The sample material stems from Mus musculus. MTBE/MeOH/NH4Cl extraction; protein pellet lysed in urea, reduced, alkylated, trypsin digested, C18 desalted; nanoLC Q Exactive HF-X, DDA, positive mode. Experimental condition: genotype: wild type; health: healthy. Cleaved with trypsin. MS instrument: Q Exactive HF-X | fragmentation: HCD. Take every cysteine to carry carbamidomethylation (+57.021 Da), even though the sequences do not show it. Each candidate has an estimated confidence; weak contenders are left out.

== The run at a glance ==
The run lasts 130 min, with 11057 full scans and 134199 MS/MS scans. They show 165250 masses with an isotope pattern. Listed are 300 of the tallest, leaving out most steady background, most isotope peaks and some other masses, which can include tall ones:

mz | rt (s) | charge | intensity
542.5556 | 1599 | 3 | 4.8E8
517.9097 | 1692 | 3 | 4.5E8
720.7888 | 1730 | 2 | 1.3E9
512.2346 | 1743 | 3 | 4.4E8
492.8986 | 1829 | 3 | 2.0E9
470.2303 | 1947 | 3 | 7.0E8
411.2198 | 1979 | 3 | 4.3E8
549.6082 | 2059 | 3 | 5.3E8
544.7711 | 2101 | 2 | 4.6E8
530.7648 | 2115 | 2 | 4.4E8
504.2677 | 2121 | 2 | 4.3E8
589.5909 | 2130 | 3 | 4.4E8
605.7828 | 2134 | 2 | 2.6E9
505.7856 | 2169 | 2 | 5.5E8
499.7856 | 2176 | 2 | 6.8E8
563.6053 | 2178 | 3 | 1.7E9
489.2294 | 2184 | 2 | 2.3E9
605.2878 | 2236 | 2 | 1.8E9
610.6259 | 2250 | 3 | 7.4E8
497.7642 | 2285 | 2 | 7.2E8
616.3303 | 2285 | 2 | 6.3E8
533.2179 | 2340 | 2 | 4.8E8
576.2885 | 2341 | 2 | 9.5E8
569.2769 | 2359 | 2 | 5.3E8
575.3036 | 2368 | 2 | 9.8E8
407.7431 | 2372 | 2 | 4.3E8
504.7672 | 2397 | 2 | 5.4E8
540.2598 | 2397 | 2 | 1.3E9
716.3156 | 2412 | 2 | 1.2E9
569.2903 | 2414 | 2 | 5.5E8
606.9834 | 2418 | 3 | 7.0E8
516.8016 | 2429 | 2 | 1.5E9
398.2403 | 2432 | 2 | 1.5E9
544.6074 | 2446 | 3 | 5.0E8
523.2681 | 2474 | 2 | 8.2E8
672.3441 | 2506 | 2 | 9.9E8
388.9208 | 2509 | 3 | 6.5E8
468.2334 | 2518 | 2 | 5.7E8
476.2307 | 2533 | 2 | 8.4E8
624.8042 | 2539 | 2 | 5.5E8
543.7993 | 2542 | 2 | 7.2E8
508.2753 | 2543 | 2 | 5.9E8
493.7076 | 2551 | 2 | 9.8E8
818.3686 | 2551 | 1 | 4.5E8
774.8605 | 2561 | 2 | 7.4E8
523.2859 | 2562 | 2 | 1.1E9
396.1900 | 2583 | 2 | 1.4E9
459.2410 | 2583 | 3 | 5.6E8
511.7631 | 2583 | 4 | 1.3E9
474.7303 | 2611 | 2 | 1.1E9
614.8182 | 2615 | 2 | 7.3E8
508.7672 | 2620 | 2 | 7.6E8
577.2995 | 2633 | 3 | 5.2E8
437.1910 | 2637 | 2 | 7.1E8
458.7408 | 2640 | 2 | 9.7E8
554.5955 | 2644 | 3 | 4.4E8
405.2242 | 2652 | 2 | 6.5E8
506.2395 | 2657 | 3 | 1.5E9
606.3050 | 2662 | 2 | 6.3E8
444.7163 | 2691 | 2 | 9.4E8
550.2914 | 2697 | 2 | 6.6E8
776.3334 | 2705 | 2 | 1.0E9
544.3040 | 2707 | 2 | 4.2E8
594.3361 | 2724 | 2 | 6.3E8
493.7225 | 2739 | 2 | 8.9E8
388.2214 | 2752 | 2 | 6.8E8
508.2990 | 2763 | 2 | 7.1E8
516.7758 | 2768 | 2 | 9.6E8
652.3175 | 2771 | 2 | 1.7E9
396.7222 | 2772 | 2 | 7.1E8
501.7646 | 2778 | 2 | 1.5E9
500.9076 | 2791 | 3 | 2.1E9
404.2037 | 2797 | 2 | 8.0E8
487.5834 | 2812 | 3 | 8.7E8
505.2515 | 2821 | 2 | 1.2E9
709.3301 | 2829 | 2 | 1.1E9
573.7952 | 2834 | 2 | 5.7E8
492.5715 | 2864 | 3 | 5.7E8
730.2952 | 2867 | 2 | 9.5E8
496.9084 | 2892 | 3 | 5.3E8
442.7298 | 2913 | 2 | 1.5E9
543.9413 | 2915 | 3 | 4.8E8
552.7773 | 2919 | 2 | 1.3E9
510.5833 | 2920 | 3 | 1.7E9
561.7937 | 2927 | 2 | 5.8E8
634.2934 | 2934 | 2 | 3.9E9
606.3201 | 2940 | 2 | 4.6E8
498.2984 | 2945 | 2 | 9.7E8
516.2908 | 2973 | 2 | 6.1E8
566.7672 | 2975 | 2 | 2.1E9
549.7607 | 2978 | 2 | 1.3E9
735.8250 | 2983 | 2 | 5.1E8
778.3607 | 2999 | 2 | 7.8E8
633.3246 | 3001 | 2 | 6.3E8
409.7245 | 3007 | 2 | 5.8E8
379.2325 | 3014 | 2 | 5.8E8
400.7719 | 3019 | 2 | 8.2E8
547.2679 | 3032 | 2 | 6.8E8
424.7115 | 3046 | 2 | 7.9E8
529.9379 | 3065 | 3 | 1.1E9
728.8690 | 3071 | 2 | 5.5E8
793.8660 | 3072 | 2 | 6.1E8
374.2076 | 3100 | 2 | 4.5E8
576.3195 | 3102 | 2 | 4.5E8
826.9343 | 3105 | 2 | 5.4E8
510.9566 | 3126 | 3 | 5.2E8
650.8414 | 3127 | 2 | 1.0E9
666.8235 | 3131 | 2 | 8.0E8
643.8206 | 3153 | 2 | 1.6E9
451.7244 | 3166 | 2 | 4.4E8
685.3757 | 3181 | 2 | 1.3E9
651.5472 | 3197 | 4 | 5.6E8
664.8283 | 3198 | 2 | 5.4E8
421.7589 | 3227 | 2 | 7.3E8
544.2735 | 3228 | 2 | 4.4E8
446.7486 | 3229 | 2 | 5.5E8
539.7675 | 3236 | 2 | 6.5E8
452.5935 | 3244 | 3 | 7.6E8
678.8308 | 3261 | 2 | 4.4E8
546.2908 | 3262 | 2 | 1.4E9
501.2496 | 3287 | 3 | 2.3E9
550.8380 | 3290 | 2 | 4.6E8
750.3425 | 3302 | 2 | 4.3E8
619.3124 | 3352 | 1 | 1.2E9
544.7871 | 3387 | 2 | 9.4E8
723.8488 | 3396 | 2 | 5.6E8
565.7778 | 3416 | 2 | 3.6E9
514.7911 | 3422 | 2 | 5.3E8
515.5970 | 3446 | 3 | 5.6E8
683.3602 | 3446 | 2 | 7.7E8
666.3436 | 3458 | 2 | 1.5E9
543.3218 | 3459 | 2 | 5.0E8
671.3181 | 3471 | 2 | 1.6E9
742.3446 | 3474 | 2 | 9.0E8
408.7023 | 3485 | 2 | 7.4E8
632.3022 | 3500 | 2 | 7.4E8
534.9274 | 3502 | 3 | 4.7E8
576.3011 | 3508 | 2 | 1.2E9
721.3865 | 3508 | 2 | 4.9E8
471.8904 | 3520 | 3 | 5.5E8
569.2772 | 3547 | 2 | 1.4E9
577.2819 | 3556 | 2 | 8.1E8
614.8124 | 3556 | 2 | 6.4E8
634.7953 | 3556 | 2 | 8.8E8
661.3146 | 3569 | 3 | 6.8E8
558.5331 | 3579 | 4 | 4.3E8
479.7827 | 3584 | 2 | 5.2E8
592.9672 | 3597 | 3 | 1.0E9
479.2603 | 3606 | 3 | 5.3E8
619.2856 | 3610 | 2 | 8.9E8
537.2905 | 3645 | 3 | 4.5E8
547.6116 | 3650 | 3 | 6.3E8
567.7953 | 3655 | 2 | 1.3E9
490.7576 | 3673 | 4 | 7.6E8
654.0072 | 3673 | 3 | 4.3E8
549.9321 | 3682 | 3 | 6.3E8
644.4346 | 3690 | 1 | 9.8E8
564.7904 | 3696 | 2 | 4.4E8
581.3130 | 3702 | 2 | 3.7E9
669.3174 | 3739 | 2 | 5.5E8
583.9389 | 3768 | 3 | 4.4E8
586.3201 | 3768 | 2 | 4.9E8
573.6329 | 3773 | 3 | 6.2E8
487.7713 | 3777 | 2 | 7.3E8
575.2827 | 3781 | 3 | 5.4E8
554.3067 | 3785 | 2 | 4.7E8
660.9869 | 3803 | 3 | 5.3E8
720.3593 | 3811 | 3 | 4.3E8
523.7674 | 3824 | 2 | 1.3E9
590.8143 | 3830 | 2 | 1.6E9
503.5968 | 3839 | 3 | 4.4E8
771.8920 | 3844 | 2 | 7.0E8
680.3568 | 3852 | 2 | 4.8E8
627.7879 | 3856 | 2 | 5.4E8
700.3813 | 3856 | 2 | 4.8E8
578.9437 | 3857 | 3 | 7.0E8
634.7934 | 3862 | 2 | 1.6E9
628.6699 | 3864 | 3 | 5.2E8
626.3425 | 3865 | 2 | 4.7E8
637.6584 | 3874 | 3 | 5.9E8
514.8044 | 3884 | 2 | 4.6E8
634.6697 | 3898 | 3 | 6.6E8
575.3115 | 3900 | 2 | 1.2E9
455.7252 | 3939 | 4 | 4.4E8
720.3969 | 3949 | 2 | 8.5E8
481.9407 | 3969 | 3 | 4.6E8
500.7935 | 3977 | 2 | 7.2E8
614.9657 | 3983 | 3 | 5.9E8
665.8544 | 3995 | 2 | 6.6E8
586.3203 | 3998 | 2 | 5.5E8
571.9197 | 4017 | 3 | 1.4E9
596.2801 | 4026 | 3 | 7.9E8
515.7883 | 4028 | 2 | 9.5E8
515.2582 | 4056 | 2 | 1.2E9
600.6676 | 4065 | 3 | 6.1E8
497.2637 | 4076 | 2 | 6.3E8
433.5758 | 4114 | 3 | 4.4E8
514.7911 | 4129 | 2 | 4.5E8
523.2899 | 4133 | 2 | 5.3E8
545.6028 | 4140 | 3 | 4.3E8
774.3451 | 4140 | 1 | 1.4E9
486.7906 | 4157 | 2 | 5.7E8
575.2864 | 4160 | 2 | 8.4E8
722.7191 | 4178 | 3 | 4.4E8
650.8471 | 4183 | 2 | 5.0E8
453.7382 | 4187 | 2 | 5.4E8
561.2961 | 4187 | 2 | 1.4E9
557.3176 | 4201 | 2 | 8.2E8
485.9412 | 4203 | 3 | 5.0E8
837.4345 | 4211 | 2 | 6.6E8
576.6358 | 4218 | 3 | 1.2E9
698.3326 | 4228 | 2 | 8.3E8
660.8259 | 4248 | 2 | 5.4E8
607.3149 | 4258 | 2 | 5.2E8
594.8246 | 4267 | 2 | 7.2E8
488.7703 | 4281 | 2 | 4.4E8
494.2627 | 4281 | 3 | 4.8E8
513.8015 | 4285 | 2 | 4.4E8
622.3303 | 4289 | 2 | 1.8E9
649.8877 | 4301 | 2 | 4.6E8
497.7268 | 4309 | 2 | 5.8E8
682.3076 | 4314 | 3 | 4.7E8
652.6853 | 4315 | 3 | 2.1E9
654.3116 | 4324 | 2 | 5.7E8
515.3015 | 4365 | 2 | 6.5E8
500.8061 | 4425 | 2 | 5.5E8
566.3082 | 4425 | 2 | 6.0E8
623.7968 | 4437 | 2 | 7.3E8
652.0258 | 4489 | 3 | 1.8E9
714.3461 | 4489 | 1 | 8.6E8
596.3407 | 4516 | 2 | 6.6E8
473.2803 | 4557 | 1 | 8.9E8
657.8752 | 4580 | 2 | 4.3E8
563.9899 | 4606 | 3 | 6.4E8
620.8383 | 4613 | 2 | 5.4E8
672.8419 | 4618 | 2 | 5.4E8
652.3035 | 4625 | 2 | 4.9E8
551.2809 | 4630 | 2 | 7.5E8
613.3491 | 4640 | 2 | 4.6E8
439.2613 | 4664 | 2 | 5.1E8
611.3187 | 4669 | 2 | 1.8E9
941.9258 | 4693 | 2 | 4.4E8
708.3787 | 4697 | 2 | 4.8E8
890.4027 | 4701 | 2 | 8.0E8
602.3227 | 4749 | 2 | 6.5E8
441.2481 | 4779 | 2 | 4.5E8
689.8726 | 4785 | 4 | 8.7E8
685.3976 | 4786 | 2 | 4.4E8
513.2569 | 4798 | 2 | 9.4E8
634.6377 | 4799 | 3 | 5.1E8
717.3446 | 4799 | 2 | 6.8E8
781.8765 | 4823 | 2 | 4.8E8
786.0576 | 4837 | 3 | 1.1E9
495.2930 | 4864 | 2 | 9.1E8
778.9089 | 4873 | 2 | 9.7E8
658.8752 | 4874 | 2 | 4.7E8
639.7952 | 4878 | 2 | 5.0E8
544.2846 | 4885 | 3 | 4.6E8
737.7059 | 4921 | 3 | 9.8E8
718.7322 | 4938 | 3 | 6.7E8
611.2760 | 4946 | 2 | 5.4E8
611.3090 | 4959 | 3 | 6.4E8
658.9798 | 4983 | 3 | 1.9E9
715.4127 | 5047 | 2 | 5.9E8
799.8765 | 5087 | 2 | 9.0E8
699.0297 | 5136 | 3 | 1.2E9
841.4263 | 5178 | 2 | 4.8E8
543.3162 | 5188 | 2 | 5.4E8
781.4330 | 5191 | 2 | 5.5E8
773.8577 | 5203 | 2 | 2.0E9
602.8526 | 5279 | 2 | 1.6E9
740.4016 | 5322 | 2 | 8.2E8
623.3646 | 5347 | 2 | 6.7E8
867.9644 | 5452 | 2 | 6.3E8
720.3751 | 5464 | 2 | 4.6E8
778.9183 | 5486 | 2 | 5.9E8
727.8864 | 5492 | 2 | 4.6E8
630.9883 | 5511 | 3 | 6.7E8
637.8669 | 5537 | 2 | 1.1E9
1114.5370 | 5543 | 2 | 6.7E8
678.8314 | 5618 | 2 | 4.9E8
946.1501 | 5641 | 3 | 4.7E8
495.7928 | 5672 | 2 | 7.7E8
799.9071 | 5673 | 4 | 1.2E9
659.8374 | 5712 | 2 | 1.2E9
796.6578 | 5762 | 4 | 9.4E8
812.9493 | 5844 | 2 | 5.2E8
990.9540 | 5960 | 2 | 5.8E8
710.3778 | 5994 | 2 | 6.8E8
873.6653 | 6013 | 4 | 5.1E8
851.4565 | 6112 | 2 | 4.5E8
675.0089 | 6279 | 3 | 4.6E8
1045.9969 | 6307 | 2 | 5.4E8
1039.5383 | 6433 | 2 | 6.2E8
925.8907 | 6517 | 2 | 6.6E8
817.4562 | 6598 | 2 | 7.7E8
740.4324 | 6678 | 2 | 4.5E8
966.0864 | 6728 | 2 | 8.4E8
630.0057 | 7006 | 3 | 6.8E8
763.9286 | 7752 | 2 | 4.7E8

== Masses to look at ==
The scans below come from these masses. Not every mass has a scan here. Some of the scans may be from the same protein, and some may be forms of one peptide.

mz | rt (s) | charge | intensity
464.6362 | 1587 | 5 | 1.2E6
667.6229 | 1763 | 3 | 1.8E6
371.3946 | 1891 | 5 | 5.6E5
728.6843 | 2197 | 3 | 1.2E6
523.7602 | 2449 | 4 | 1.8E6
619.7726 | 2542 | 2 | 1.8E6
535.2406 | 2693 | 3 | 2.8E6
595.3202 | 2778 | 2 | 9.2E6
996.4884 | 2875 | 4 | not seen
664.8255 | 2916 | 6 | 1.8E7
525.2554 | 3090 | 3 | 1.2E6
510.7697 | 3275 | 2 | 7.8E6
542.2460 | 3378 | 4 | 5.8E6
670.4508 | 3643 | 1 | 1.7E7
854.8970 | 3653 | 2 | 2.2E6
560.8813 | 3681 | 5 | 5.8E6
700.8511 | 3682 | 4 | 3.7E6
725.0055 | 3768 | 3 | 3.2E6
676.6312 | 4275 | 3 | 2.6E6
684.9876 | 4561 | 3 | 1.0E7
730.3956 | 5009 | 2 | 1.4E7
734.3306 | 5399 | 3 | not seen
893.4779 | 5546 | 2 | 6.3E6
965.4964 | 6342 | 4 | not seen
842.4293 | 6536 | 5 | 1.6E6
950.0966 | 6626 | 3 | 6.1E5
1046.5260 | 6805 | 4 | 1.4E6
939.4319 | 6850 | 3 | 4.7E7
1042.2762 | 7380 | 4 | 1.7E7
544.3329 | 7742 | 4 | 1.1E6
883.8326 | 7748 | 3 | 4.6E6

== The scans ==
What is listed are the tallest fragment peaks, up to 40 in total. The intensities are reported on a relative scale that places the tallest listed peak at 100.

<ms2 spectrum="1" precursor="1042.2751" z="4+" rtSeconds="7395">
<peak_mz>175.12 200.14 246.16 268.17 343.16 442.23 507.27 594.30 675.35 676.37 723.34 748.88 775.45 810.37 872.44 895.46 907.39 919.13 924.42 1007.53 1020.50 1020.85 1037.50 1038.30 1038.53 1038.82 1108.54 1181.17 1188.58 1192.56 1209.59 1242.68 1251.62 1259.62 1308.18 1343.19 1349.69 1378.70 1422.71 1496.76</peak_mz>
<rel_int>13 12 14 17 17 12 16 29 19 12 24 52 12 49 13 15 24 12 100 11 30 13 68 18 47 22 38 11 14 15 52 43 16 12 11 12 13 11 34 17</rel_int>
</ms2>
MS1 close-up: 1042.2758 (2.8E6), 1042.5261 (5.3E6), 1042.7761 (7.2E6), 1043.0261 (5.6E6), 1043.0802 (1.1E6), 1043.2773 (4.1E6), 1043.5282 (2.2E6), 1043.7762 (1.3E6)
Rank 1: AALPSHVVTMLDNFPTNLHPMSQLSAAITALNSESNFAR [90%]
From: Citrate synthase, mitochondrial (Cs, Q9CZU6)
Matched peaks:
- y1, 175.12
- y2, 246.16
- y4, 507.27
- y5, 594.30
- y6, 723.34
- y7, 810.37
- y8, 924.42
- y9, 1037.50
- y10, 1108.54
- y11, 1209.59
- b7, 676.37
- b8, 775.45
- b10, 1007.53
- b13, 1349.69
- b13^2+, 675.35
- b14, 1496.76
- b14^2+, 748.88
- b23^2+, 1251.62
- b24^3+, 872.44
- b27^2+, 1422.71
- y8-NH3, 907.39
- y11-NH3, 1192.56
- internal LDN, 343.16

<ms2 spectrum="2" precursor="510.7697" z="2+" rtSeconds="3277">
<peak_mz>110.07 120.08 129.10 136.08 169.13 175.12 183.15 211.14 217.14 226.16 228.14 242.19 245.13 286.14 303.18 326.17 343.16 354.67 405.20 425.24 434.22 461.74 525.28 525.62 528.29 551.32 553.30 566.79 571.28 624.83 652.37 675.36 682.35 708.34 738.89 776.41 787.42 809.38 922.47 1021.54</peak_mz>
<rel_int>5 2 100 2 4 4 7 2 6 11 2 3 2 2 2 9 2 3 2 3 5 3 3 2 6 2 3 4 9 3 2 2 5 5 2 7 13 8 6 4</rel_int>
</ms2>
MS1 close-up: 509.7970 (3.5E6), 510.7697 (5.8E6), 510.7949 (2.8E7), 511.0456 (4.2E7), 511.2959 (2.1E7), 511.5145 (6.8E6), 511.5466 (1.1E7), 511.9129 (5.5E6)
Rank 1: IMTFPQQR [90%]
From: sn-1-specific diacylglycerol lipase ABHD11 (Abhd11, Q8K4F5)
Matched peaks:
- y1, 175.12
- y2, 303.18
- y4, 528.29
- y5, 675.36
- y6, 776.41
- b2, 245.13
- a2, 217.14
- F immonium, 120.08
Looks chimeric with: LKPKPIDVQVITHHMQR [z=4] - b2 242.19, y3 434.22, y4 571.28, y5 708.34, y6 809.38, y7 922.47, y8 1021.54

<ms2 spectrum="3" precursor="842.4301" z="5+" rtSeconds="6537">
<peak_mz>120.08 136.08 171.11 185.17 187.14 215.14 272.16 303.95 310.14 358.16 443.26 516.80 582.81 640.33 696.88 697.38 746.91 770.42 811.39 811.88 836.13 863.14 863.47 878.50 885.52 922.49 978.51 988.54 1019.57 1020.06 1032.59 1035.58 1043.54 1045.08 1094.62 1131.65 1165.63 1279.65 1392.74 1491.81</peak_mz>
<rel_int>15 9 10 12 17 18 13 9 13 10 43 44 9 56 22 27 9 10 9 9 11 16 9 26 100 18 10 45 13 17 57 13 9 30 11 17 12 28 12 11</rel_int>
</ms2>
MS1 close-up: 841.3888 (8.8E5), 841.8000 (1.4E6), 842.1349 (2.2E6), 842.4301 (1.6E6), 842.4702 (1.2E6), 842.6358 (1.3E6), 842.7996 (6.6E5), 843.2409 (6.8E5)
Rank 1: LGTAEIEDAMADHPAVPETAVIGYPHDIKGEAAFAFIVLK via the M+1 peak [60%]
From: Acetyl-coenzyme A synthetase 2-like, mitochondrial (Acss1, Q99NB1), if the peptide is right
Matched peaks:
- y16^2+, 878.50
- y18^2+, 988.54
- y19^2+, 1045.08
- y20^2+, 1094.62
- b2, 171.11
- b3, 272.16
- b16^2+, 811.39
- internal IED, 358.16
- F immonium, 120.08
- Y immonium, 136.08

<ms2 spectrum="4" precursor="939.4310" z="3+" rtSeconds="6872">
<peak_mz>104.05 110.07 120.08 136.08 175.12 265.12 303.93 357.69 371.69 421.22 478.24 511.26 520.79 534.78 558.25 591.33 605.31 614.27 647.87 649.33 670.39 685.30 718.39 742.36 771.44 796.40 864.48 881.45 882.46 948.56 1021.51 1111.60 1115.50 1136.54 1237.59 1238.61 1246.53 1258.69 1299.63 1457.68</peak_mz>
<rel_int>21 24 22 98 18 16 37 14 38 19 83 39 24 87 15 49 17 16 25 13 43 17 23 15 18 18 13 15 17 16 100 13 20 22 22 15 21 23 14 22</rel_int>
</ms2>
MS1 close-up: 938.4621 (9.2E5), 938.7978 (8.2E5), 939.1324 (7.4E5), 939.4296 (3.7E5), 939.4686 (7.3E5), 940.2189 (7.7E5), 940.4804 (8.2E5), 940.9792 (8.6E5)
Rank 1: LDWSHNFTNMLGYTDPQFTELMR [90%]
From: Citrate synthase, mitochondrial (Cs, Q9CZU6)
Matched peaks:
- y1, 175.12
- y5, 649.33
- y6, 796.40
- y8, 1021.51
- y8^2+, 511.26
- y9, 1136.54
- y10, 1237.59
- y12, 1457.68
- b9, 1115.50
- b9^2+, 558.25
- b10, 1246.53
- internal YT, 265.12
- M immonium, 104.05
- H immonium, 110.07
- F immonium, 120.08
- Y immonium, 136.08

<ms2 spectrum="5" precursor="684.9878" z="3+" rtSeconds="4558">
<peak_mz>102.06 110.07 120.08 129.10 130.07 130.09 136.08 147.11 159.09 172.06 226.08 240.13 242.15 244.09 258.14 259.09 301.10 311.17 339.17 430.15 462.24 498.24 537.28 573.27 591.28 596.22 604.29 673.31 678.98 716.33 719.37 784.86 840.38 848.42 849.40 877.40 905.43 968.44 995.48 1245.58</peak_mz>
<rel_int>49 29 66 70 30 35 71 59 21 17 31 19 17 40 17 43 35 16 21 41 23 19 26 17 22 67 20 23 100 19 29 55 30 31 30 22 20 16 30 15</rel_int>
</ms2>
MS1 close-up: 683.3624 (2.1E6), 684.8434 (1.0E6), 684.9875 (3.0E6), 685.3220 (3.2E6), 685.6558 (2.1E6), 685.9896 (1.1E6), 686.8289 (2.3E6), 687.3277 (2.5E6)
Rank 1: ENLQHWSYFEKEWEK [99%]
From: ADP-ribosylhydrolase ARH1 (Adprh, P54923)
Matched peaks:
- y1, 147.11
- y3, 462.24
- y4, 591.28
- y5, 719.37
- y6, 848.42
- y7, 995.48
- y7^2+, 498.24
- y9, 1245.58
- y10^2+, 716.33
- y11^2+, 784.86
- y13^2+, 905.43
- b2, 244.09
- y1-H2O, 129.10
- y1-NH3, 130.09
- y2-H2O, 258.14
- y4-H2O, 573.27
- y12-NH3^2+, 840.38
- b2-H2O, 226.08
- b3-H2O, 339.17
- b5-H2O, 604.29
- b7-H2O, 877.40
- a1, 102.06
- parent-H2O^3+, 678.98
- internal LQ, 242.15
- H immonium, 110.07
- F immonium, 120.08
- Y immonium, 136.08
- W immonium, 159.09

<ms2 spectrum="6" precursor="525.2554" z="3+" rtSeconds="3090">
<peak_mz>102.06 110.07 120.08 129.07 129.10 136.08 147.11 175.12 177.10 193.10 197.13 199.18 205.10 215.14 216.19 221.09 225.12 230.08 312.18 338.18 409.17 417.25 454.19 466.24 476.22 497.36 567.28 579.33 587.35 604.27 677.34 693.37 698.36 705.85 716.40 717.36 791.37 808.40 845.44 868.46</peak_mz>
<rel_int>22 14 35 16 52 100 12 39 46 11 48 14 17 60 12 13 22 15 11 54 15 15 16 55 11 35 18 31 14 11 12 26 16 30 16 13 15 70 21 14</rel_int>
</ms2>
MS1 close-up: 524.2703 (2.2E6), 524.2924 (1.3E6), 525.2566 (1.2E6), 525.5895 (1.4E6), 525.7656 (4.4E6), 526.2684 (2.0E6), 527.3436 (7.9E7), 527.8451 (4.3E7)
Rank 1: YGFNSHGLSAVEHR [99%]
From: Dihydroorotate dehydrogenase (quinone), mitochondrial (Dhodh, O35435)
Matched peaks:
- y1, 175.12
- y2, 312.18
- y6, 698.36
- y8, 868.46
- y12^2+, 677.34
- y13^2+, 705.85
- b2, 221.09
- b11^2+, 567.28
- a2, 193.10
- E immonium, 102.06
- H immonium, 110.07
- F immonium, 120.08
- Y immonium, 136.08
Looks chimeric with: GFEEAVAAGAK [z=2] - y1 147.11, b2 205.10, y5 417.25, y7 587.35, y8 716.40, y9 845.44

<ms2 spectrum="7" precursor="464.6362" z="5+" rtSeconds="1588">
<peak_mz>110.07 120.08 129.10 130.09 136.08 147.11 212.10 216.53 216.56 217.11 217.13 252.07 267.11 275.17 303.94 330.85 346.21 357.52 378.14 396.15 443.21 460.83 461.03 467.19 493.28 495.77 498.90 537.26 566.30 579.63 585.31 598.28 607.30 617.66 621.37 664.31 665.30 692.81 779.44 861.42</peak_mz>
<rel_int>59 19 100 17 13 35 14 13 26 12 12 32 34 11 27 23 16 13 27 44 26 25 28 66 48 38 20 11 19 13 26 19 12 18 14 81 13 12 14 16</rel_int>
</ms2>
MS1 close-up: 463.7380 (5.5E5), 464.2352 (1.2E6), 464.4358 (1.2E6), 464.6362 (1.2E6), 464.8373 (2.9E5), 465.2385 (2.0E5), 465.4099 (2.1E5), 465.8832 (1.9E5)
Rank 1: HEEAPGHRPTTNPNASKFAQK via the M+2 peak [99%]
From: Cysteine and glycine-rich protein 1 (Csrp1, P97315)
Matched peaks:
- y1, 147.11
- y2, 275.17
- y3, 346.21
- y4, 493.28
- y5, 621.37
- y7, 779.44
- y9^2+, 495.77
- y9^3+, 330.85
- y15^3+, 566.30
- y16^3+, 585.31
- y17^3+, 617.66
- b2, 267.11
- b3, 396.15
- b4, 467.19
- b11^2+, 607.30
- b12^2+, 664.31
- b12^3+, 443.21
- b15^3+, 537.26
- y1-H2O, 129.10
- y1-NH3, 130.09
- b3-H2O, 378.14
- b11-H2O^2+, 598.28
- parent-NH3^5+, 460.83
- internal NP, 212.10
- H immonium, 110.07
- F immonium, 120.08
- parent-NH3^5+ isotope, 461.03

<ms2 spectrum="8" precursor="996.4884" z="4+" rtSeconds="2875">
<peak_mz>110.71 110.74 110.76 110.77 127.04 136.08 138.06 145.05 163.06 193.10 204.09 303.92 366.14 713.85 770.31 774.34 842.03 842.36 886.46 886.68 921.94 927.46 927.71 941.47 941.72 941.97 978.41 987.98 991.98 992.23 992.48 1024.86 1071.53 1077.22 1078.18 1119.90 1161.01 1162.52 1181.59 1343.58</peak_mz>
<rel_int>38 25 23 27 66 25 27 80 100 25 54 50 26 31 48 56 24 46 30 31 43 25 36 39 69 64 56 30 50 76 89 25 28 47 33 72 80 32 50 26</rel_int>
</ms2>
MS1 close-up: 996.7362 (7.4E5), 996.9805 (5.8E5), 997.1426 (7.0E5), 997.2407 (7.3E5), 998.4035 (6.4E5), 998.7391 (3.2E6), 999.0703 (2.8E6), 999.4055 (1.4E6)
Rank 1: GYGYGQGAGTLSTDKGESLGIKHEEAPGHRPTTNPNASK [60%]
From: Cysteine and glycine-rich protein 1 (Csrp1, P97315), if the peptide is right
Matched peaks:
- y31^3+, 1077.22
- y33^3+, 1119.90
- y35^3+, 1181.59
- y37^4+, 941.47
- b19^2+, 921.94
- a2, 193.10
- parent-H2O^4+, 991.98
- parent-NH3^4+, 992.23
- Y immonium, 136.08
- y37^4+ isotope, 941.72
- y37^4+ 2nd isotope, 941.97
- parent-NH3^4+ isotope, 992.48

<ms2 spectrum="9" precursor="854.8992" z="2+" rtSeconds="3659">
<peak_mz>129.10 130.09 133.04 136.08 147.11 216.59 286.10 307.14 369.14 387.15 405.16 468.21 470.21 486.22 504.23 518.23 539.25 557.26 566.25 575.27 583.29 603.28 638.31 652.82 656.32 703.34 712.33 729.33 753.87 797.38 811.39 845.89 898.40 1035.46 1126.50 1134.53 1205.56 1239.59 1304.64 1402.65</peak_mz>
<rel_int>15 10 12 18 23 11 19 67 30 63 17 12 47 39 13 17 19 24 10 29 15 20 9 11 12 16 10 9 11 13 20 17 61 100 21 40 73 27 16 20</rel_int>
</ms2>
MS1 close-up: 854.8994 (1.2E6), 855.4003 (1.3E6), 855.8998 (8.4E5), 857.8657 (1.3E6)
Rank 1: DSTTVAVHGEEIYCK [99%]
From: Cysteine and glycine-rich protein 1 (Csrp1, P97315)
Matched peaks:
- y1, 147.11
- y2, 307.14
- y3, 470.21
- y4, 583.29
- y5, 712.33
- y7, 898.40
- y8, 1035.46
- y8^2+, 518.23
- y9, 1134.53
- y10, 1205.56
- y10^2+, 603.28
- y11, 1304.64
- y11^2+, 652.82
- y12^2+, 703.34
- y13^2+, 753.87
- y14^2+, 797.38
- b4, 405.16
- b5, 504.23
- b6, 575.27
- b8, 811.39
- b11, 1126.50
- b12, 1239.59
- b13, 1402.65
- y1-H2O, 129.10
- y1-NH3, 130.09
- b3-H2O, 286.10
- b4-H2O, 387.15
- b5-H2O, 486.22
- b6-H2O, 557.26
- b7-H2O, 656.32
- parent-H2O^2+, 845.89
- C(cam) immonium, 133.04
- Y immonium, 136.08

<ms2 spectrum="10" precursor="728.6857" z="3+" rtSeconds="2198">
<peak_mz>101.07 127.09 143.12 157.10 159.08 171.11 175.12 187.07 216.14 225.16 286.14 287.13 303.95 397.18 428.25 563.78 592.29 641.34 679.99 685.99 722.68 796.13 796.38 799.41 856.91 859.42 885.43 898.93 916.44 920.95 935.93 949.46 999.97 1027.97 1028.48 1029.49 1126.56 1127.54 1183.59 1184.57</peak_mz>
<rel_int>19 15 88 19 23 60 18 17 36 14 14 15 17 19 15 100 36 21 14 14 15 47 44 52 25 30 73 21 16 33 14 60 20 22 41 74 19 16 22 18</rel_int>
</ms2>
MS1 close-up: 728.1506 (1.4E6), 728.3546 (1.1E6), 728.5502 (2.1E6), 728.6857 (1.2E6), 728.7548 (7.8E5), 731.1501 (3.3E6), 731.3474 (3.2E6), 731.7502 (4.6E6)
Rank 1: GAGTGAGDGSTAPQELNNSRPAR [90%]
From: CUE domain-containing protein 1 (Cuedc1, Q8R3V6)
Matched peaks:
- y1, 175.12
- y11^2+, 641.34
- y15^2+, 799.41
- y16^2+, 856.91
- y17^2+, 885.43
- y18^2+, 920.95
- y19^2+, 949.46
- y20^2+, 999.97
- b4, 287.13
- b6-H2O, 397.18
- a2, 101.07
- parent-H2O^3+, 722.68

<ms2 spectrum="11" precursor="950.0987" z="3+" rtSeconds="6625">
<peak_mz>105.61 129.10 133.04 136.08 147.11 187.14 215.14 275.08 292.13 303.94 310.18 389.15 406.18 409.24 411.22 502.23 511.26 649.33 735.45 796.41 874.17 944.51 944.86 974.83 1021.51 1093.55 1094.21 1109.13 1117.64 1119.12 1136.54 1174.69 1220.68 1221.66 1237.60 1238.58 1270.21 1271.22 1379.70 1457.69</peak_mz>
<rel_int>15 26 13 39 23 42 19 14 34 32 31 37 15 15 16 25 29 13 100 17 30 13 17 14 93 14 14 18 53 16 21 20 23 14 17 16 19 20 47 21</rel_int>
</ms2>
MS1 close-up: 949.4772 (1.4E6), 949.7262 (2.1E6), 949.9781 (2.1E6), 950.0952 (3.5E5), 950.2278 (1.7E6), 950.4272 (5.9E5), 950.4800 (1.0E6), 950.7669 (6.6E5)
Rank 1: LDW[+31.9898]SHNFTNMLGYTDPQFTELMR [30%]
From: Citrate synthase, mitochondrial (Cs, Q9CZU6), if the peptide is right
Matched peaks:
- y5, 649.33
- y6, 796.41
- y8, 1021.51
- y8^2+, 511.26
- y9, 1136.54
- y10, 1237.60
- y12, 1457.69
- Y immonium, 136.08

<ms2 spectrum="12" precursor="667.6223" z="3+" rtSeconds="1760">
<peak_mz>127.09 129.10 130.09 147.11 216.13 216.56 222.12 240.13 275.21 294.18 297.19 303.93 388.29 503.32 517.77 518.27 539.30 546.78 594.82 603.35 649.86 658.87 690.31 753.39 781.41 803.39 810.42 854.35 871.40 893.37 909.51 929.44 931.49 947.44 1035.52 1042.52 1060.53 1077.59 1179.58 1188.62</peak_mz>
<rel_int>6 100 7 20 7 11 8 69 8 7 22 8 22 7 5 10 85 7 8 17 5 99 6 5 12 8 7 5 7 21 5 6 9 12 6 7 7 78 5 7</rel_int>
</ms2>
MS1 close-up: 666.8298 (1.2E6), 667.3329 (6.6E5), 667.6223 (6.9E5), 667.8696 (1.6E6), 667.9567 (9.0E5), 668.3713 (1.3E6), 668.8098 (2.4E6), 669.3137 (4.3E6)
Rank 1: SKGSSNCGGGTHGYNNEFK [60%]
From: Ectonucleotide pyrophosphatase/phosphodiesterase family member 3 (Enpp3, Q6DYE8), if the peptide is right
Matched peaks:
- y1, 147.11
- y2, 294.18
- y7, 871.40
- y17^2+, 893.37
- b2, 216.13
- b17^2+, 854.35
- y1-H2O, 129.10
- y1-NH3, 130.09

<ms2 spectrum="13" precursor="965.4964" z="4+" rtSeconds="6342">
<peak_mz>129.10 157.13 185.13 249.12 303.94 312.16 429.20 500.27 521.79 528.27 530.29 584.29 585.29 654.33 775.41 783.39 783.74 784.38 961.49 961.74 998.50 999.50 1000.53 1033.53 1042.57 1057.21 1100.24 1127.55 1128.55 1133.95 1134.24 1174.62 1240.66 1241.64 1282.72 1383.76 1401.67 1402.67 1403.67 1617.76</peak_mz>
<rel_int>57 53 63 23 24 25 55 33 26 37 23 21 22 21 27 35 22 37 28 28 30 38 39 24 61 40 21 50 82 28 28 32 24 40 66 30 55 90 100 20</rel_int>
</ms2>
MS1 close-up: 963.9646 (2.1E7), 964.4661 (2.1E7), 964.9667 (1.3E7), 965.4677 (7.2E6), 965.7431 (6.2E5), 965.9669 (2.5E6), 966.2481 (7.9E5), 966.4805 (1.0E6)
Rank 1: not identified

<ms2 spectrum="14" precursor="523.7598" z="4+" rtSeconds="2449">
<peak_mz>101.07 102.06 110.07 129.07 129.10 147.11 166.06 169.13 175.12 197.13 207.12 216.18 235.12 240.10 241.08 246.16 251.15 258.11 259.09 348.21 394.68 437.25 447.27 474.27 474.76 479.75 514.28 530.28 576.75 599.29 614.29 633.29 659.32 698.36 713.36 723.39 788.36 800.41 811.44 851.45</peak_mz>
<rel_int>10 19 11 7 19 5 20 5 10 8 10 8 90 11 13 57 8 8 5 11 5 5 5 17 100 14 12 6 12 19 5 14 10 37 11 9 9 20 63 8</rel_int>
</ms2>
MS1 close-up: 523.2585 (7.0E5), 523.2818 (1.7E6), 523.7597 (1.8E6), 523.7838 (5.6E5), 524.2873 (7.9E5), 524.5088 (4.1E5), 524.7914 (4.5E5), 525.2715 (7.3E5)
Rank 1: AENKGNVLLSSGEACREEK via the M+1 peak [90%]
From: N-alpha-acetyltransferase 10 (Naa10, Q9QY36)
Matched peaks:
- y1, 147.11
- y10^2+, 576.75
- y11^2+, 633.29
- b6, 614.29
- b7, 713.36
- y1-H2O, 129.10
- E immonium, 102.06

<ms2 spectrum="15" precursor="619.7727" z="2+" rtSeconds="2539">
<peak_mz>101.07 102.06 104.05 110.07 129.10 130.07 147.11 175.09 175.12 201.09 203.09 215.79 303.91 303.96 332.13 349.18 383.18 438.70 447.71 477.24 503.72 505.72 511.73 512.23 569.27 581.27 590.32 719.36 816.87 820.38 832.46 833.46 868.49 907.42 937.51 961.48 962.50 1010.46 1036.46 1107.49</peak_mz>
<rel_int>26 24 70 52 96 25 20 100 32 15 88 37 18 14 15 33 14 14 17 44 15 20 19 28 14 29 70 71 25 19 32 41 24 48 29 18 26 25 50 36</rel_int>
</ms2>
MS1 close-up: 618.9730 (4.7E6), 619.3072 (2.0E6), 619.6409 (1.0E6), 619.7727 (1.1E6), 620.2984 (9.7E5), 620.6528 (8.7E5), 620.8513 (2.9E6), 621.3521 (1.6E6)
Rank 1: MAESTEWQEK [99%]
From: Golgb1 protein (Golgb1, B2RWW2)
Matched peaks:
- y1, 147.11
- y6, 820.38
- y7, 907.42
- y8, 1036.46
- y9, 1107.49
- b2, 203.09
- b3, 332.13
- y1-H2O, 129.10
- a2, 175.09
- Q immonium, 101.07
- E immonium, 102.06
- M immonium, 104.05

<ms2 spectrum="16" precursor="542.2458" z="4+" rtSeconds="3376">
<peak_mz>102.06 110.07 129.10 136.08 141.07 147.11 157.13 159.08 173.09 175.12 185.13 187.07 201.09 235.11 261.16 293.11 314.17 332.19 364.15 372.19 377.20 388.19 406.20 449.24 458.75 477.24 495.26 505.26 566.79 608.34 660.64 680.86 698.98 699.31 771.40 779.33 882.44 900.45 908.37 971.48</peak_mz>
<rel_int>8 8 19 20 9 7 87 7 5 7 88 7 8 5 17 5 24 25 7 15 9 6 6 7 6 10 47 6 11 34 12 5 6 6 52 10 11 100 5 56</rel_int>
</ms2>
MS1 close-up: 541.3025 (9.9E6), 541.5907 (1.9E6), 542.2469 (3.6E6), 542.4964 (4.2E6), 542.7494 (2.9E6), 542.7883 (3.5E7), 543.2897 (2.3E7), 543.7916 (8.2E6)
Rank 1: ADGYRIPFNSHEGGCGAAMR [90%]
From: ADP-ribosylhydrolase ARH1 (Adprh, P54923)
Matched peaks:
- y1, 175.12
- y3, 377.20
- y5, 505.26
- y8, 779.33
- y9, 908.37
- y18^3+, 660.64
- y19^3+, 698.98
- b2, 187.07
- a2, 159.08
- E immonium, 102.06
- H immonium, 110.07
- Y immonium, 136.08
Looks chimeric with: LAEYLYANK [z=2] - y1 147.11, b2 185.13, y2 261.16, b3 314.17, y3 332.19, b4 477.24, y4 495.26, y5 608.34, y6 771.40, y7 900.45, y8 971.48

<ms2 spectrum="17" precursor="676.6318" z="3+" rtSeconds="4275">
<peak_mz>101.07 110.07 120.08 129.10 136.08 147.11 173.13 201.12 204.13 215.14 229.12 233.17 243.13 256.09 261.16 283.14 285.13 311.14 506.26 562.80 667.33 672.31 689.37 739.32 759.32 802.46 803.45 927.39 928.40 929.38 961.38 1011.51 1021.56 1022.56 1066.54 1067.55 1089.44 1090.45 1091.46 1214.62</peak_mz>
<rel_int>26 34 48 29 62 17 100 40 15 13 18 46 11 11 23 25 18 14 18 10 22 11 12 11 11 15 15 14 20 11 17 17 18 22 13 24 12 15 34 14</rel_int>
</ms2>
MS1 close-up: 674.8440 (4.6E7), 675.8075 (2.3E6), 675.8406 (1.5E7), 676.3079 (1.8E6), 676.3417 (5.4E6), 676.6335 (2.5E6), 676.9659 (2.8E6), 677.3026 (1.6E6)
Rank 1: TVYFAEEVQCEGN[-17.0265]SFHK [35%]
From: Cysteine and glycine-rich protein 1 (Csrp1, P97315), if the peptide is right
Matched peaks:
- y1, 147.11
- y6, 672.31
- y8, 961.38
- y9, 1089.44
- y13^2+, 759.32
- b2, 201.12
- y1-H2O, 129.10
- a2, 173.13
- Q immonium, 101.07
- H immonium, 110.07
- F immonium, 120.08
- Y immonium, 136.08
- y9 isotope, 1090.45

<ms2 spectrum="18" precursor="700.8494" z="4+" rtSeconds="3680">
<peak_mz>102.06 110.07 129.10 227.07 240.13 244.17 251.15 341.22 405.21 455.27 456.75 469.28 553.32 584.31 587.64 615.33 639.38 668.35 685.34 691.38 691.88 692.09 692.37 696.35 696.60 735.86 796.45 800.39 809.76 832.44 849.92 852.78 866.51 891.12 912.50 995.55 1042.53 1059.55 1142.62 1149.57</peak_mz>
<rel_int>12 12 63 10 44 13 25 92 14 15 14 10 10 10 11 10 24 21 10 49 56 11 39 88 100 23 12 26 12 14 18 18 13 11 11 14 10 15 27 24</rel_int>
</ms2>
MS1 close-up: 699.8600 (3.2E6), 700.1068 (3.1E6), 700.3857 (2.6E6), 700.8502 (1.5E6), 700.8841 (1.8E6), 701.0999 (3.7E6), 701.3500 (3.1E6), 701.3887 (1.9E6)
Rank 1: EDESIRPFKVETSDEEIKDLHQR [99%]
From: Epoxide hydrolase 1 (Ephx1, Q9D379)
Matched peaks:
- y4, 553.32
- y5, 668.35
- y6, 796.45
- y7^2+, 455.27
- y9^2+, 584.31
- y11^2+, 685.34
- y12^2+, 735.86
- y13^2+, 800.39
- y14^2+, 849.92
- y20^3+, 809.76
- y21^3+, 852.78
- y22^3+, 891.12
- b2-H2O, 227.07
- a1, 102.06
- parent-H2O^4+, 696.35
- parent-NH3^4+, 696.60
- internal LH, 251.15
- H immonium, 110.07
Looks chimeric with: EKFENLGIQPPK [z=2] - y2 244.17, y3 341.22, b3 405.21, y4 469.28, y6 639.38, y8 866.51, y9 995.55, b9 1059.55, y10 1142.62

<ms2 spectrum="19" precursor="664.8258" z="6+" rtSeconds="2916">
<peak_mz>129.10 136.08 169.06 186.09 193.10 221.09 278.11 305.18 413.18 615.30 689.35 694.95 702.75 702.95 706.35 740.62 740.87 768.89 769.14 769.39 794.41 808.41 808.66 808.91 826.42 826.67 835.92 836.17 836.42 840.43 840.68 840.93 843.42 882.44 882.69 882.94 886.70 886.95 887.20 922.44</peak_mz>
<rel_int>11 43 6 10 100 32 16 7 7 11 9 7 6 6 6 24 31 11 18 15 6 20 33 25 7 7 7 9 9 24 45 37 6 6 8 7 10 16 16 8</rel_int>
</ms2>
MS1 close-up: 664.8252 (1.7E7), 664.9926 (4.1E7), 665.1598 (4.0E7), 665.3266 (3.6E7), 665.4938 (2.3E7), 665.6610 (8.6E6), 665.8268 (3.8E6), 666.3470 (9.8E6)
Rank 1: GYGYGQGAGTLSTDKGESLGIKHEEAPGHRPTTNPN[+0.9840]ASK [40%]; GYGYGQGAGTLSTDKGESLGIKHEEAPGHRPTTN[+0.9840]PNASK [10%]
Too few site-determining ions to place the modification firmly.
From: Cysteine and glycine-rich protein 1 (Csrp1, P97315), if the peptide is right
Matched peaks, assuming the first:
- y3, 305.18
- y13^2+, 689.35
- y17^2+, 922.44
- y17^3+, 615.30
- y24^3+, 843.42
- b2, 221.09
- b3, 278.11
- y1-H2O, 129.10
- a2, 193.10
- internal GAG, 186.09
- Y immonium, 136.08

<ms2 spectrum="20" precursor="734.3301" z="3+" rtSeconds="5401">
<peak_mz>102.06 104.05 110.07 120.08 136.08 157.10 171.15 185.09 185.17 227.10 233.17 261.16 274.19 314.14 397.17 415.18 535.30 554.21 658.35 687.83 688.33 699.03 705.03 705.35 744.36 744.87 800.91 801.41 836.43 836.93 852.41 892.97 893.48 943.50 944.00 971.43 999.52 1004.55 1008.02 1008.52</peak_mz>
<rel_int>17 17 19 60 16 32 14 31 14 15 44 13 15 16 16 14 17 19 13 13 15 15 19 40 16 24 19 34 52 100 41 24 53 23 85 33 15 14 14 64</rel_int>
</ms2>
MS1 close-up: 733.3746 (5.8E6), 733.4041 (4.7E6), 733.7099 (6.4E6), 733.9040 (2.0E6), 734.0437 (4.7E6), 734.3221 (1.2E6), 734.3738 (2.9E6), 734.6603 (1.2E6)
Rank 1: HDKYMADMDELFSQVDEK [60%]
From: E3 ubiquitin-protein ligase CHIP (Stub1, Q9WUD1), if the peptide is right
Matched peaks:
- y6, 705.35
- y7, 852.41
- b9^2+, 554.21
- E immonium, 102.06
- M immonium, 104.05
- H immonium, 110.07
- F immonium, 120.08
- Y immonium, 136.08

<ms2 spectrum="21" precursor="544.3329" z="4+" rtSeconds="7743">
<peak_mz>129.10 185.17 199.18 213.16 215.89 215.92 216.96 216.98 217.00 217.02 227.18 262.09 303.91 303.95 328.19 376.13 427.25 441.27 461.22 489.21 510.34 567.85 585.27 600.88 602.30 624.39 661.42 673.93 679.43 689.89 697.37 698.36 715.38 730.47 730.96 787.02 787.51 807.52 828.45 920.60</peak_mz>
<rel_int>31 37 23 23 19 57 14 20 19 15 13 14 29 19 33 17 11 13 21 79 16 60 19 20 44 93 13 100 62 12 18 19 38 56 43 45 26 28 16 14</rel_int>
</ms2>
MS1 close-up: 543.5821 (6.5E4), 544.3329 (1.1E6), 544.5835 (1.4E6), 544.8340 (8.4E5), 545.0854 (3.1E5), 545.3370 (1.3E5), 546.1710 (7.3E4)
Rank 1: TCNLILIVLDVLKPLGHKK [99%]
From: Developmentally-regulated GTP-binding protein 1 (Drg1, P32233)
Matched peaks:
- y6, 679.43
- y7, 807.52
- y8, 920.60
- y9^2+, 510.34
- y10^2+, 567.85
- y11^2+, 624.39
- y12^2+, 673.93
- y13^2+, 730.47
- y14^2+, 787.02
- b2, 262.09
- b3, 376.13
- b4, 489.21
- b5, 602.30
- b6, 715.38
- b7, 828.45
- y1-H2O, 129.10
- b5-NH3, 585.27
- b6-H2O, 697.37
- b6-NH3, 698.36
- a4, 461.22
- internal IV-CO, 185.17
- internal LI-CO, 199.18
- internal IV, 213.16
- internal LI, 227.18
- internal VLD, 328.19
- internal VLDV, 427.25
- internal IVLD, 441.27

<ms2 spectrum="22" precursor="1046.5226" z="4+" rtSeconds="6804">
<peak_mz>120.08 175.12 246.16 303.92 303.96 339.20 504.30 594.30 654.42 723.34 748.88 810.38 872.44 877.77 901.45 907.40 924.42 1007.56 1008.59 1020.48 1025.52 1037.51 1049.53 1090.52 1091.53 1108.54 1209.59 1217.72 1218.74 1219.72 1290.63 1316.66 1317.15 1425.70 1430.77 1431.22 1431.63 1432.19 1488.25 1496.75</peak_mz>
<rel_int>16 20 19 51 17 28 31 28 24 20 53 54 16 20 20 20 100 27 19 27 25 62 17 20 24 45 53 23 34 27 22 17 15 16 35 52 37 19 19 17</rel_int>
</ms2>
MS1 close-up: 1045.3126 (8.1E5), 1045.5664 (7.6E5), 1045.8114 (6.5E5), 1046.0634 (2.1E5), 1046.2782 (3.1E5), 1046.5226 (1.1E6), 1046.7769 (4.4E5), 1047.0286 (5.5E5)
Compared with scan 1, this peptide measures about 16.99 Da heavier. Shared peaks include that scan's y2, y5, y6, y7, y8, y9, y10 and y11. Shifted by that mass, divided by the ion's charge: scan 1's b27^2+ to 1431.22.
Rank 1: AALPSHVVTMLDNFPTN[+0.9840]LHPM[+15.9949]SQLSAAITALNSESNFAR [60%]; AALPSHVVTMLDNFPTNLHPM[+15.9949]SQLSAAITALNSESNFAR via the M+1 peak [10%]; AALPSHVVTMLDNFPTNLHPM[+15.9949]SQ[+0.9840]LSAAITALNSESNFAR [10%]
From: Citrate synthase, mitochondrial (Cs, Q9CZU6), if the peptide is right
Matched peaks, assuming the first:
- y1, 175.12
- y2, 246.16
- y5, 594.30
- y6, 723.34
- y7, 810.38
- y8, 924.42
- y9, 1037.51
- y10, 1108.54
- y11, 1209.59
- b14, 1496.75
- b14^2+, 748.88
- b24^2+, 1316.66
- b27^2+, 1431.22
- b30^3+, 1049.53
- y8-NH3, 907.40
- y9-NH3, 1020.48
- y10-H2O, 1090.52
- y10-NH3, 1091.53
- F immonium, 120.08

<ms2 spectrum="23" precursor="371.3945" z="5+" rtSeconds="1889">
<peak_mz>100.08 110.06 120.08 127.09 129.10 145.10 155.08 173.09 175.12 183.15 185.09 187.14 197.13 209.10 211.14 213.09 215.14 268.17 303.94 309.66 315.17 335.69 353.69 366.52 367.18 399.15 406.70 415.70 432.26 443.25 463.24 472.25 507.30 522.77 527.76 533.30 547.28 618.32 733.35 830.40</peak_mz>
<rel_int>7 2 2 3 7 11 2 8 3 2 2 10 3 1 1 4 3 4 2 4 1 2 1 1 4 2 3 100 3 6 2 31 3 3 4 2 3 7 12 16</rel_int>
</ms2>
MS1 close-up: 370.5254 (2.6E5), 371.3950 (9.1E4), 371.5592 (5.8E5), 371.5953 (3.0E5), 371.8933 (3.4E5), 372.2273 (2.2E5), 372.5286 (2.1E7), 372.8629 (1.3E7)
Rank 1: unidentified

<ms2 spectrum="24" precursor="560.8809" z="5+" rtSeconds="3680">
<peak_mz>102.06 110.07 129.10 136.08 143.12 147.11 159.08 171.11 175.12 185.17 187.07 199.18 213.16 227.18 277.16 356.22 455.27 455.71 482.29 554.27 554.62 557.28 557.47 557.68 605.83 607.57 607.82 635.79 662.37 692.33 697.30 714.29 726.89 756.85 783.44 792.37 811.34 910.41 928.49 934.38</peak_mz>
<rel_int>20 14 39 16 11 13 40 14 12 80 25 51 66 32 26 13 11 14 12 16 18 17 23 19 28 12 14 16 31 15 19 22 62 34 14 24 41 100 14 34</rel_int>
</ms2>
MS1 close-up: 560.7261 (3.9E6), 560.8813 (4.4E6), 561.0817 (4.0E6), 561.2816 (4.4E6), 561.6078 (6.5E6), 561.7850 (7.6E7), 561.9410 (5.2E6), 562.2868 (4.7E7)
Rank 1: EDESIRPFKVETSDEEIKDLHQR [60%]
From: Epoxide hydrolase 1 (Ephx1, Q9D379), if the peptide is right
Matched peaks:
- y1, 175.12
- y4^2+, 277.16
- y7^2+, 455.27
- a1, 102.06
- parent-H2O^5+, 557.28
- parent-NH3^5+, 557.47
- H immonium, 110.07

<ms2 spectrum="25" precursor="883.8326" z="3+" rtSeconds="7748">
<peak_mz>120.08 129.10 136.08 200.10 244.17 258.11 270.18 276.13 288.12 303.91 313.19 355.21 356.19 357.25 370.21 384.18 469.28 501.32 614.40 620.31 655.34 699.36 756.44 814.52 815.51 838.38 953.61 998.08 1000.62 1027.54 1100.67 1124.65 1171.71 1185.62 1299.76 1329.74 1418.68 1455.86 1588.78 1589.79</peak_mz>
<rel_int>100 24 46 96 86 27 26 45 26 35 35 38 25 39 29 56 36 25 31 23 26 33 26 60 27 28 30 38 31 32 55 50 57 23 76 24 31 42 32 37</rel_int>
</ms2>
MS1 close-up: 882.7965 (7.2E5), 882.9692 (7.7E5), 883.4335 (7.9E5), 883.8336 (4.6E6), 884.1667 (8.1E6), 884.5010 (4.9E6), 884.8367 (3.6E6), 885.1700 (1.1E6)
Rank 1: LSGGSPGVPVDKLIAEESVSLLAAALR [90%]
From: Monofunctional C1-tetrahydrofolate synthase, mitochondrial (Mthfd1l, Q3V3R1)
Matched peaks:
- y5, 501.32
- y6, 614.40
- y8, 814.52
- y10, 1000.62
- y13, 1329.74
- y19^2+, 998.08
- y22^2+, 1124.65
- b8, 655.34

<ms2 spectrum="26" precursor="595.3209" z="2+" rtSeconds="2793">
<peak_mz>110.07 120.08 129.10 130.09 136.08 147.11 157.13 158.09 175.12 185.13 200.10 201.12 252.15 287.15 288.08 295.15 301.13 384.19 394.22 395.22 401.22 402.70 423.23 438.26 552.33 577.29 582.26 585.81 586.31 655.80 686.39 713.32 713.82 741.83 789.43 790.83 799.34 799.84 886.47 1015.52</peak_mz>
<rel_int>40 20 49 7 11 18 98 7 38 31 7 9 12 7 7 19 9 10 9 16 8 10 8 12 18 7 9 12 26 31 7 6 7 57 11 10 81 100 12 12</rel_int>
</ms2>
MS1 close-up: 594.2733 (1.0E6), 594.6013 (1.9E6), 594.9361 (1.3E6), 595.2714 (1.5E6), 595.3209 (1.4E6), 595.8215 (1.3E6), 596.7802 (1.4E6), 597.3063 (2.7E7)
Rank 1: FRAESVVPER [90%]
From: Diphosphomevalonate decarboxylase (Mvd, Q99JF5)
Matched peaks:
- y1, 175.12
- y3, 401.22
- y6, 686.39
- b7, 789.43
- b7^2+, 395.22
- b8, 886.47
- b9, 1015.52
- y1-NH3, 158.09
- y3-NH3, 384.19
- b2-NH3, 287.15
- parent-H2O^2+, 586.31
- F immonium, 120.08

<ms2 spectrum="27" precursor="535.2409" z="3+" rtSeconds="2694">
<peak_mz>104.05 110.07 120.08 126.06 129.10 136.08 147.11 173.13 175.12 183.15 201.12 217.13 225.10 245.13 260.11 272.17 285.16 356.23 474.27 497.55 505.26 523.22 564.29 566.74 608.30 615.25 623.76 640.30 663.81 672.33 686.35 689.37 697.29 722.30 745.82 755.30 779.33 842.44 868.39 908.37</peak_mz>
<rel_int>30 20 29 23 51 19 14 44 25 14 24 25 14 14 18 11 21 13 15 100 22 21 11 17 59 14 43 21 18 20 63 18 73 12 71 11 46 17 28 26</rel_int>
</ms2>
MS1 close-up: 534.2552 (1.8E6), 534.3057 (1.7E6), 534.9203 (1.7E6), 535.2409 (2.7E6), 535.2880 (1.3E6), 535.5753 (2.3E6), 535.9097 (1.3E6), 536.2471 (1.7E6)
Relative to scan 16, this peptide measures about 562.25 Da lighter. The peaks in common include that scan's y1, y5, y8 and y9.
Rank 1: IPFNSHEGGCGAAMR [99%]
From: ADP-ribosylhydrolase ARH1 (Adprh, P54923)
Matched peaks:
- y1, 175.12
- y5, 505.26
- y7, 722.30
- y8, 779.33
- y9, 908.37
- y10^2+, 523.22
- y11^2+, 566.74
- y12^2+, 623.76
- y13^2+, 697.29
- y14^2+, 745.82
- y14^3+, 497.55
- y12-NH3^2+, 615.25
- a2, 183.15
- internal PF-CO, 217.13
- internal SH, 225.10
- internal PF, 245.13
- M immonium, 104.05
- H immonium, 110.07
- F immonium, 120.08
Looks chimeric with: GAVGVPDTPTR [z=2] - b4 285.16, y4 474.27, y6 686.35, y8 842.44

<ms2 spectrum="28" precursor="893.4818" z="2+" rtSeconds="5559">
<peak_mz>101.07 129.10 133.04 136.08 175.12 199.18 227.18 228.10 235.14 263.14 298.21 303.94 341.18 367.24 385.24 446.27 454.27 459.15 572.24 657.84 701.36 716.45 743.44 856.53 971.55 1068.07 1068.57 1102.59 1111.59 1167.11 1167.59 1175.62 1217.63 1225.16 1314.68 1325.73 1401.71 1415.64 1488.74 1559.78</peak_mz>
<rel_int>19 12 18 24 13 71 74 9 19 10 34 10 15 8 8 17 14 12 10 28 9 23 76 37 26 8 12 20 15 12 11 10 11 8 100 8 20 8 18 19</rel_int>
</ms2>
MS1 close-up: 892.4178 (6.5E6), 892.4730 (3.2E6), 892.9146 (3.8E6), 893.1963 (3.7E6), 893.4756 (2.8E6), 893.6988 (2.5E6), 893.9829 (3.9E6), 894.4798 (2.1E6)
Rank 1: IIASSPDMDLPTVSALR [90%]
From: Pyrroline-5-carboxylate reductase 2 (Pycr2, Q922Q4)
Matched peaks:
- y1, 175.12
- y4, 446.27
- y7, 743.44
- y8, 856.53
- y9, 971.55
- y10, 1102.59
- y11, 1217.63
- y12, 1314.68
- y12^2+, 657.84
- y13, 1401.71
- y13^2+, 701.36
- y14, 1488.74
- y15, 1559.78
- b2, 227.18
- b3, 298.21
- b4, 385.24
- b4-H2O, 367.24
- b5-H2O, 454.27
- a2, 199.18
- internal PDMD, 459.15
- internal PDMDL, 572.24

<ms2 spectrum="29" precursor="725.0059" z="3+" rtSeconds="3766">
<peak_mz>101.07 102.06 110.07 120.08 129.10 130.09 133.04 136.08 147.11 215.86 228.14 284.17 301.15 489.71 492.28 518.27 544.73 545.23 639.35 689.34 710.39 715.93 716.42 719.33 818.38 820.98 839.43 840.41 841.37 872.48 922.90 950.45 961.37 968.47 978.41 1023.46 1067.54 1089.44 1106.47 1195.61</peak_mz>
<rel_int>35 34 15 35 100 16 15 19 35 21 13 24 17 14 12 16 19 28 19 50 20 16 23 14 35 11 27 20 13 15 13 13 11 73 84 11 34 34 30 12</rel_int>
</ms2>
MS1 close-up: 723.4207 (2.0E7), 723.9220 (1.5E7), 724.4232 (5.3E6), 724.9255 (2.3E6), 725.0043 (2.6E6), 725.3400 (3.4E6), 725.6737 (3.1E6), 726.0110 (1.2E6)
Rank 1: KTVYFAEEVQCEGNSFHK [99%]
From: Cysteine and glycine-rich protein 1 (Csrp1, P97315)
Matched peaks:
- y1, 147.11
- y2, 284.17
- y4, 518.27
- y6, 689.34
- y7, 818.38
- y8, 978.41
- y8^2+, 489.71
- y9, 1106.47
- y14^2+, 841.37
- y15^2+, 922.90
- b4, 492.28
- b5, 639.35
- b6, 710.39
- b7, 839.43
- b8, 968.47
- b9, 1067.54
- b10, 1195.61
- y1-H2O, 129.10
- y1-NH3, 130.09
- y9-NH3, 1089.44
- y9-H2O^2+, 544.73
- y9-NH3^2+, 545.23
- parent-NH3^3+, 719.33
- internal VQ, 228.14
- Q immonium, 101.07
- E immonium, 102.06
- H immonium, 110.07
- F immonium, 120.08
- C(cam) immonium, 133.04
- Y immonium, 136.08

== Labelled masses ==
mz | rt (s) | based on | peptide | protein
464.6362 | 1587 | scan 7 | HEEAPGHRPTTNPNASKFAQK via the M+2 peak | Csrp1
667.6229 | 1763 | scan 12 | SKGSSNCGGGTHGYNNEFK (uncertain) | Enpp3, if the peptide is right
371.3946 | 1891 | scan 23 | no label | -
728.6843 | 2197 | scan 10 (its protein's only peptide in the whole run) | GAGTGAGDGSTAPQELNNSRPAR | Cuedc1 (rests on one peptide)
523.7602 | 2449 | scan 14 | AENKGNVLLSSGEACREEK via the M+1 peak | Naa10
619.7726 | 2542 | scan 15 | MAESTEWQEK | Golgb1
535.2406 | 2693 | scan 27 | IPFNSHEGGCGAAMR | Adprh
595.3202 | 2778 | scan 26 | FRAESVVPER | Mvd
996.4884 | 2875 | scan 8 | GYGYGQGAGTLSTDKGESLGIKHEEAPGHRPTTNPNASK (uncertain) | Csrp1, if the peptide is right
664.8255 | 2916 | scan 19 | GYGYGQGAGTLSTDKGESLGIKHEEAPGHRPTTNPN[+0.9840]ASK (only a guess) | Csrp1, if the peptide is right
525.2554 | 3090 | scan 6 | YGFNSHGLSAVEHR | Dhodh
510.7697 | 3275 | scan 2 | IMTFPQQR | Abhd11
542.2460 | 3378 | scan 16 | ADGYRIPFNSHEGGCGAAMR | Adprh
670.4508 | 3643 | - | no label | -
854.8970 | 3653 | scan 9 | DSTTVAVHGEEIYCK | Csrp1
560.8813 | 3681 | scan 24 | EDESIRPFKVETSDEEIKDLHQR (uncertain) | Ephx1, if the peptide is right
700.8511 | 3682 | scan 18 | EDESIRPFKVETSDEEIKDLHQR | Ephx1
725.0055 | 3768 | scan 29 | KTVYFAEEVQCEGNSFHK | Csrp1
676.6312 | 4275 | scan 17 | TVYFAEEVQCEGN[-17.0265]SFHK (only a guess) | Csrp1, if the peptide is right
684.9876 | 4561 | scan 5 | ENLQHWSYFEKEWEK | Adprh
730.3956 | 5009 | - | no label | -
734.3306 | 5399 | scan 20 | HDKYMADMDELFSQVDEK (uncertain) | Stub1, if the peptide is right
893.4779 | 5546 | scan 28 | IIASSPDMDLPTVSALR | Pycr2
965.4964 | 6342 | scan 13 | no label | -
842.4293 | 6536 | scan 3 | LGTAEIEDAMADHPAVPETAVIGYPHDIKGEAAFAFIVLK via the M+1 peak (uncertain) | Acss1, if the peptide is right
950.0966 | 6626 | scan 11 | LDW[+31.9898]SHNFTNMLGYTDPQFTELMR (only a guess) | Cs, if the peptide is right
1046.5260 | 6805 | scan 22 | AALPSHVVTMLDNFPTN[+0.9840]LHPM[+15.9949]SQLSAAITALNSESNFAR (uncertain) | Cs, if the peptide is right
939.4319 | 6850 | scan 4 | LDWSHNFTNMLGYTDPQFTELMR | Cs
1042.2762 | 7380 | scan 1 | AALPSHVVTMLDNFPTNLHPMSQLSAAITALNSESNFAR | Cs
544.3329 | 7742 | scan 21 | TCNLILIVLDVLKPLGHKK | Drg1
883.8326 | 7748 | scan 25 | LSGGSPGVPVDKLIAEESVSLLAAALR | Mthfd1l

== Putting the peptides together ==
- Scans 1 and 4: 2 peptides of Citrate synthase, mitochondrial (Cs, Q9CZU6). These scans cover residues 145-183 and 234-256 of its 464 residues. Scans 11 and 22 may belong here too.
- Scans 5, 16 and 27: 3 peptides of ADP-ribosylhydrolase ARH1 (Adprh, P54923). These scans cover residues 120-139 and 220-234 of its 362 residues.
- Scans 7, 9 and 29: 3 peptides of Cysteine and glycine-rich protein 1 (Csrp1, P97315). These scans cover residues 15-32, 45-59 and 92-112 of its 193 residues. Scans 8, 17 and 19 may belong here too.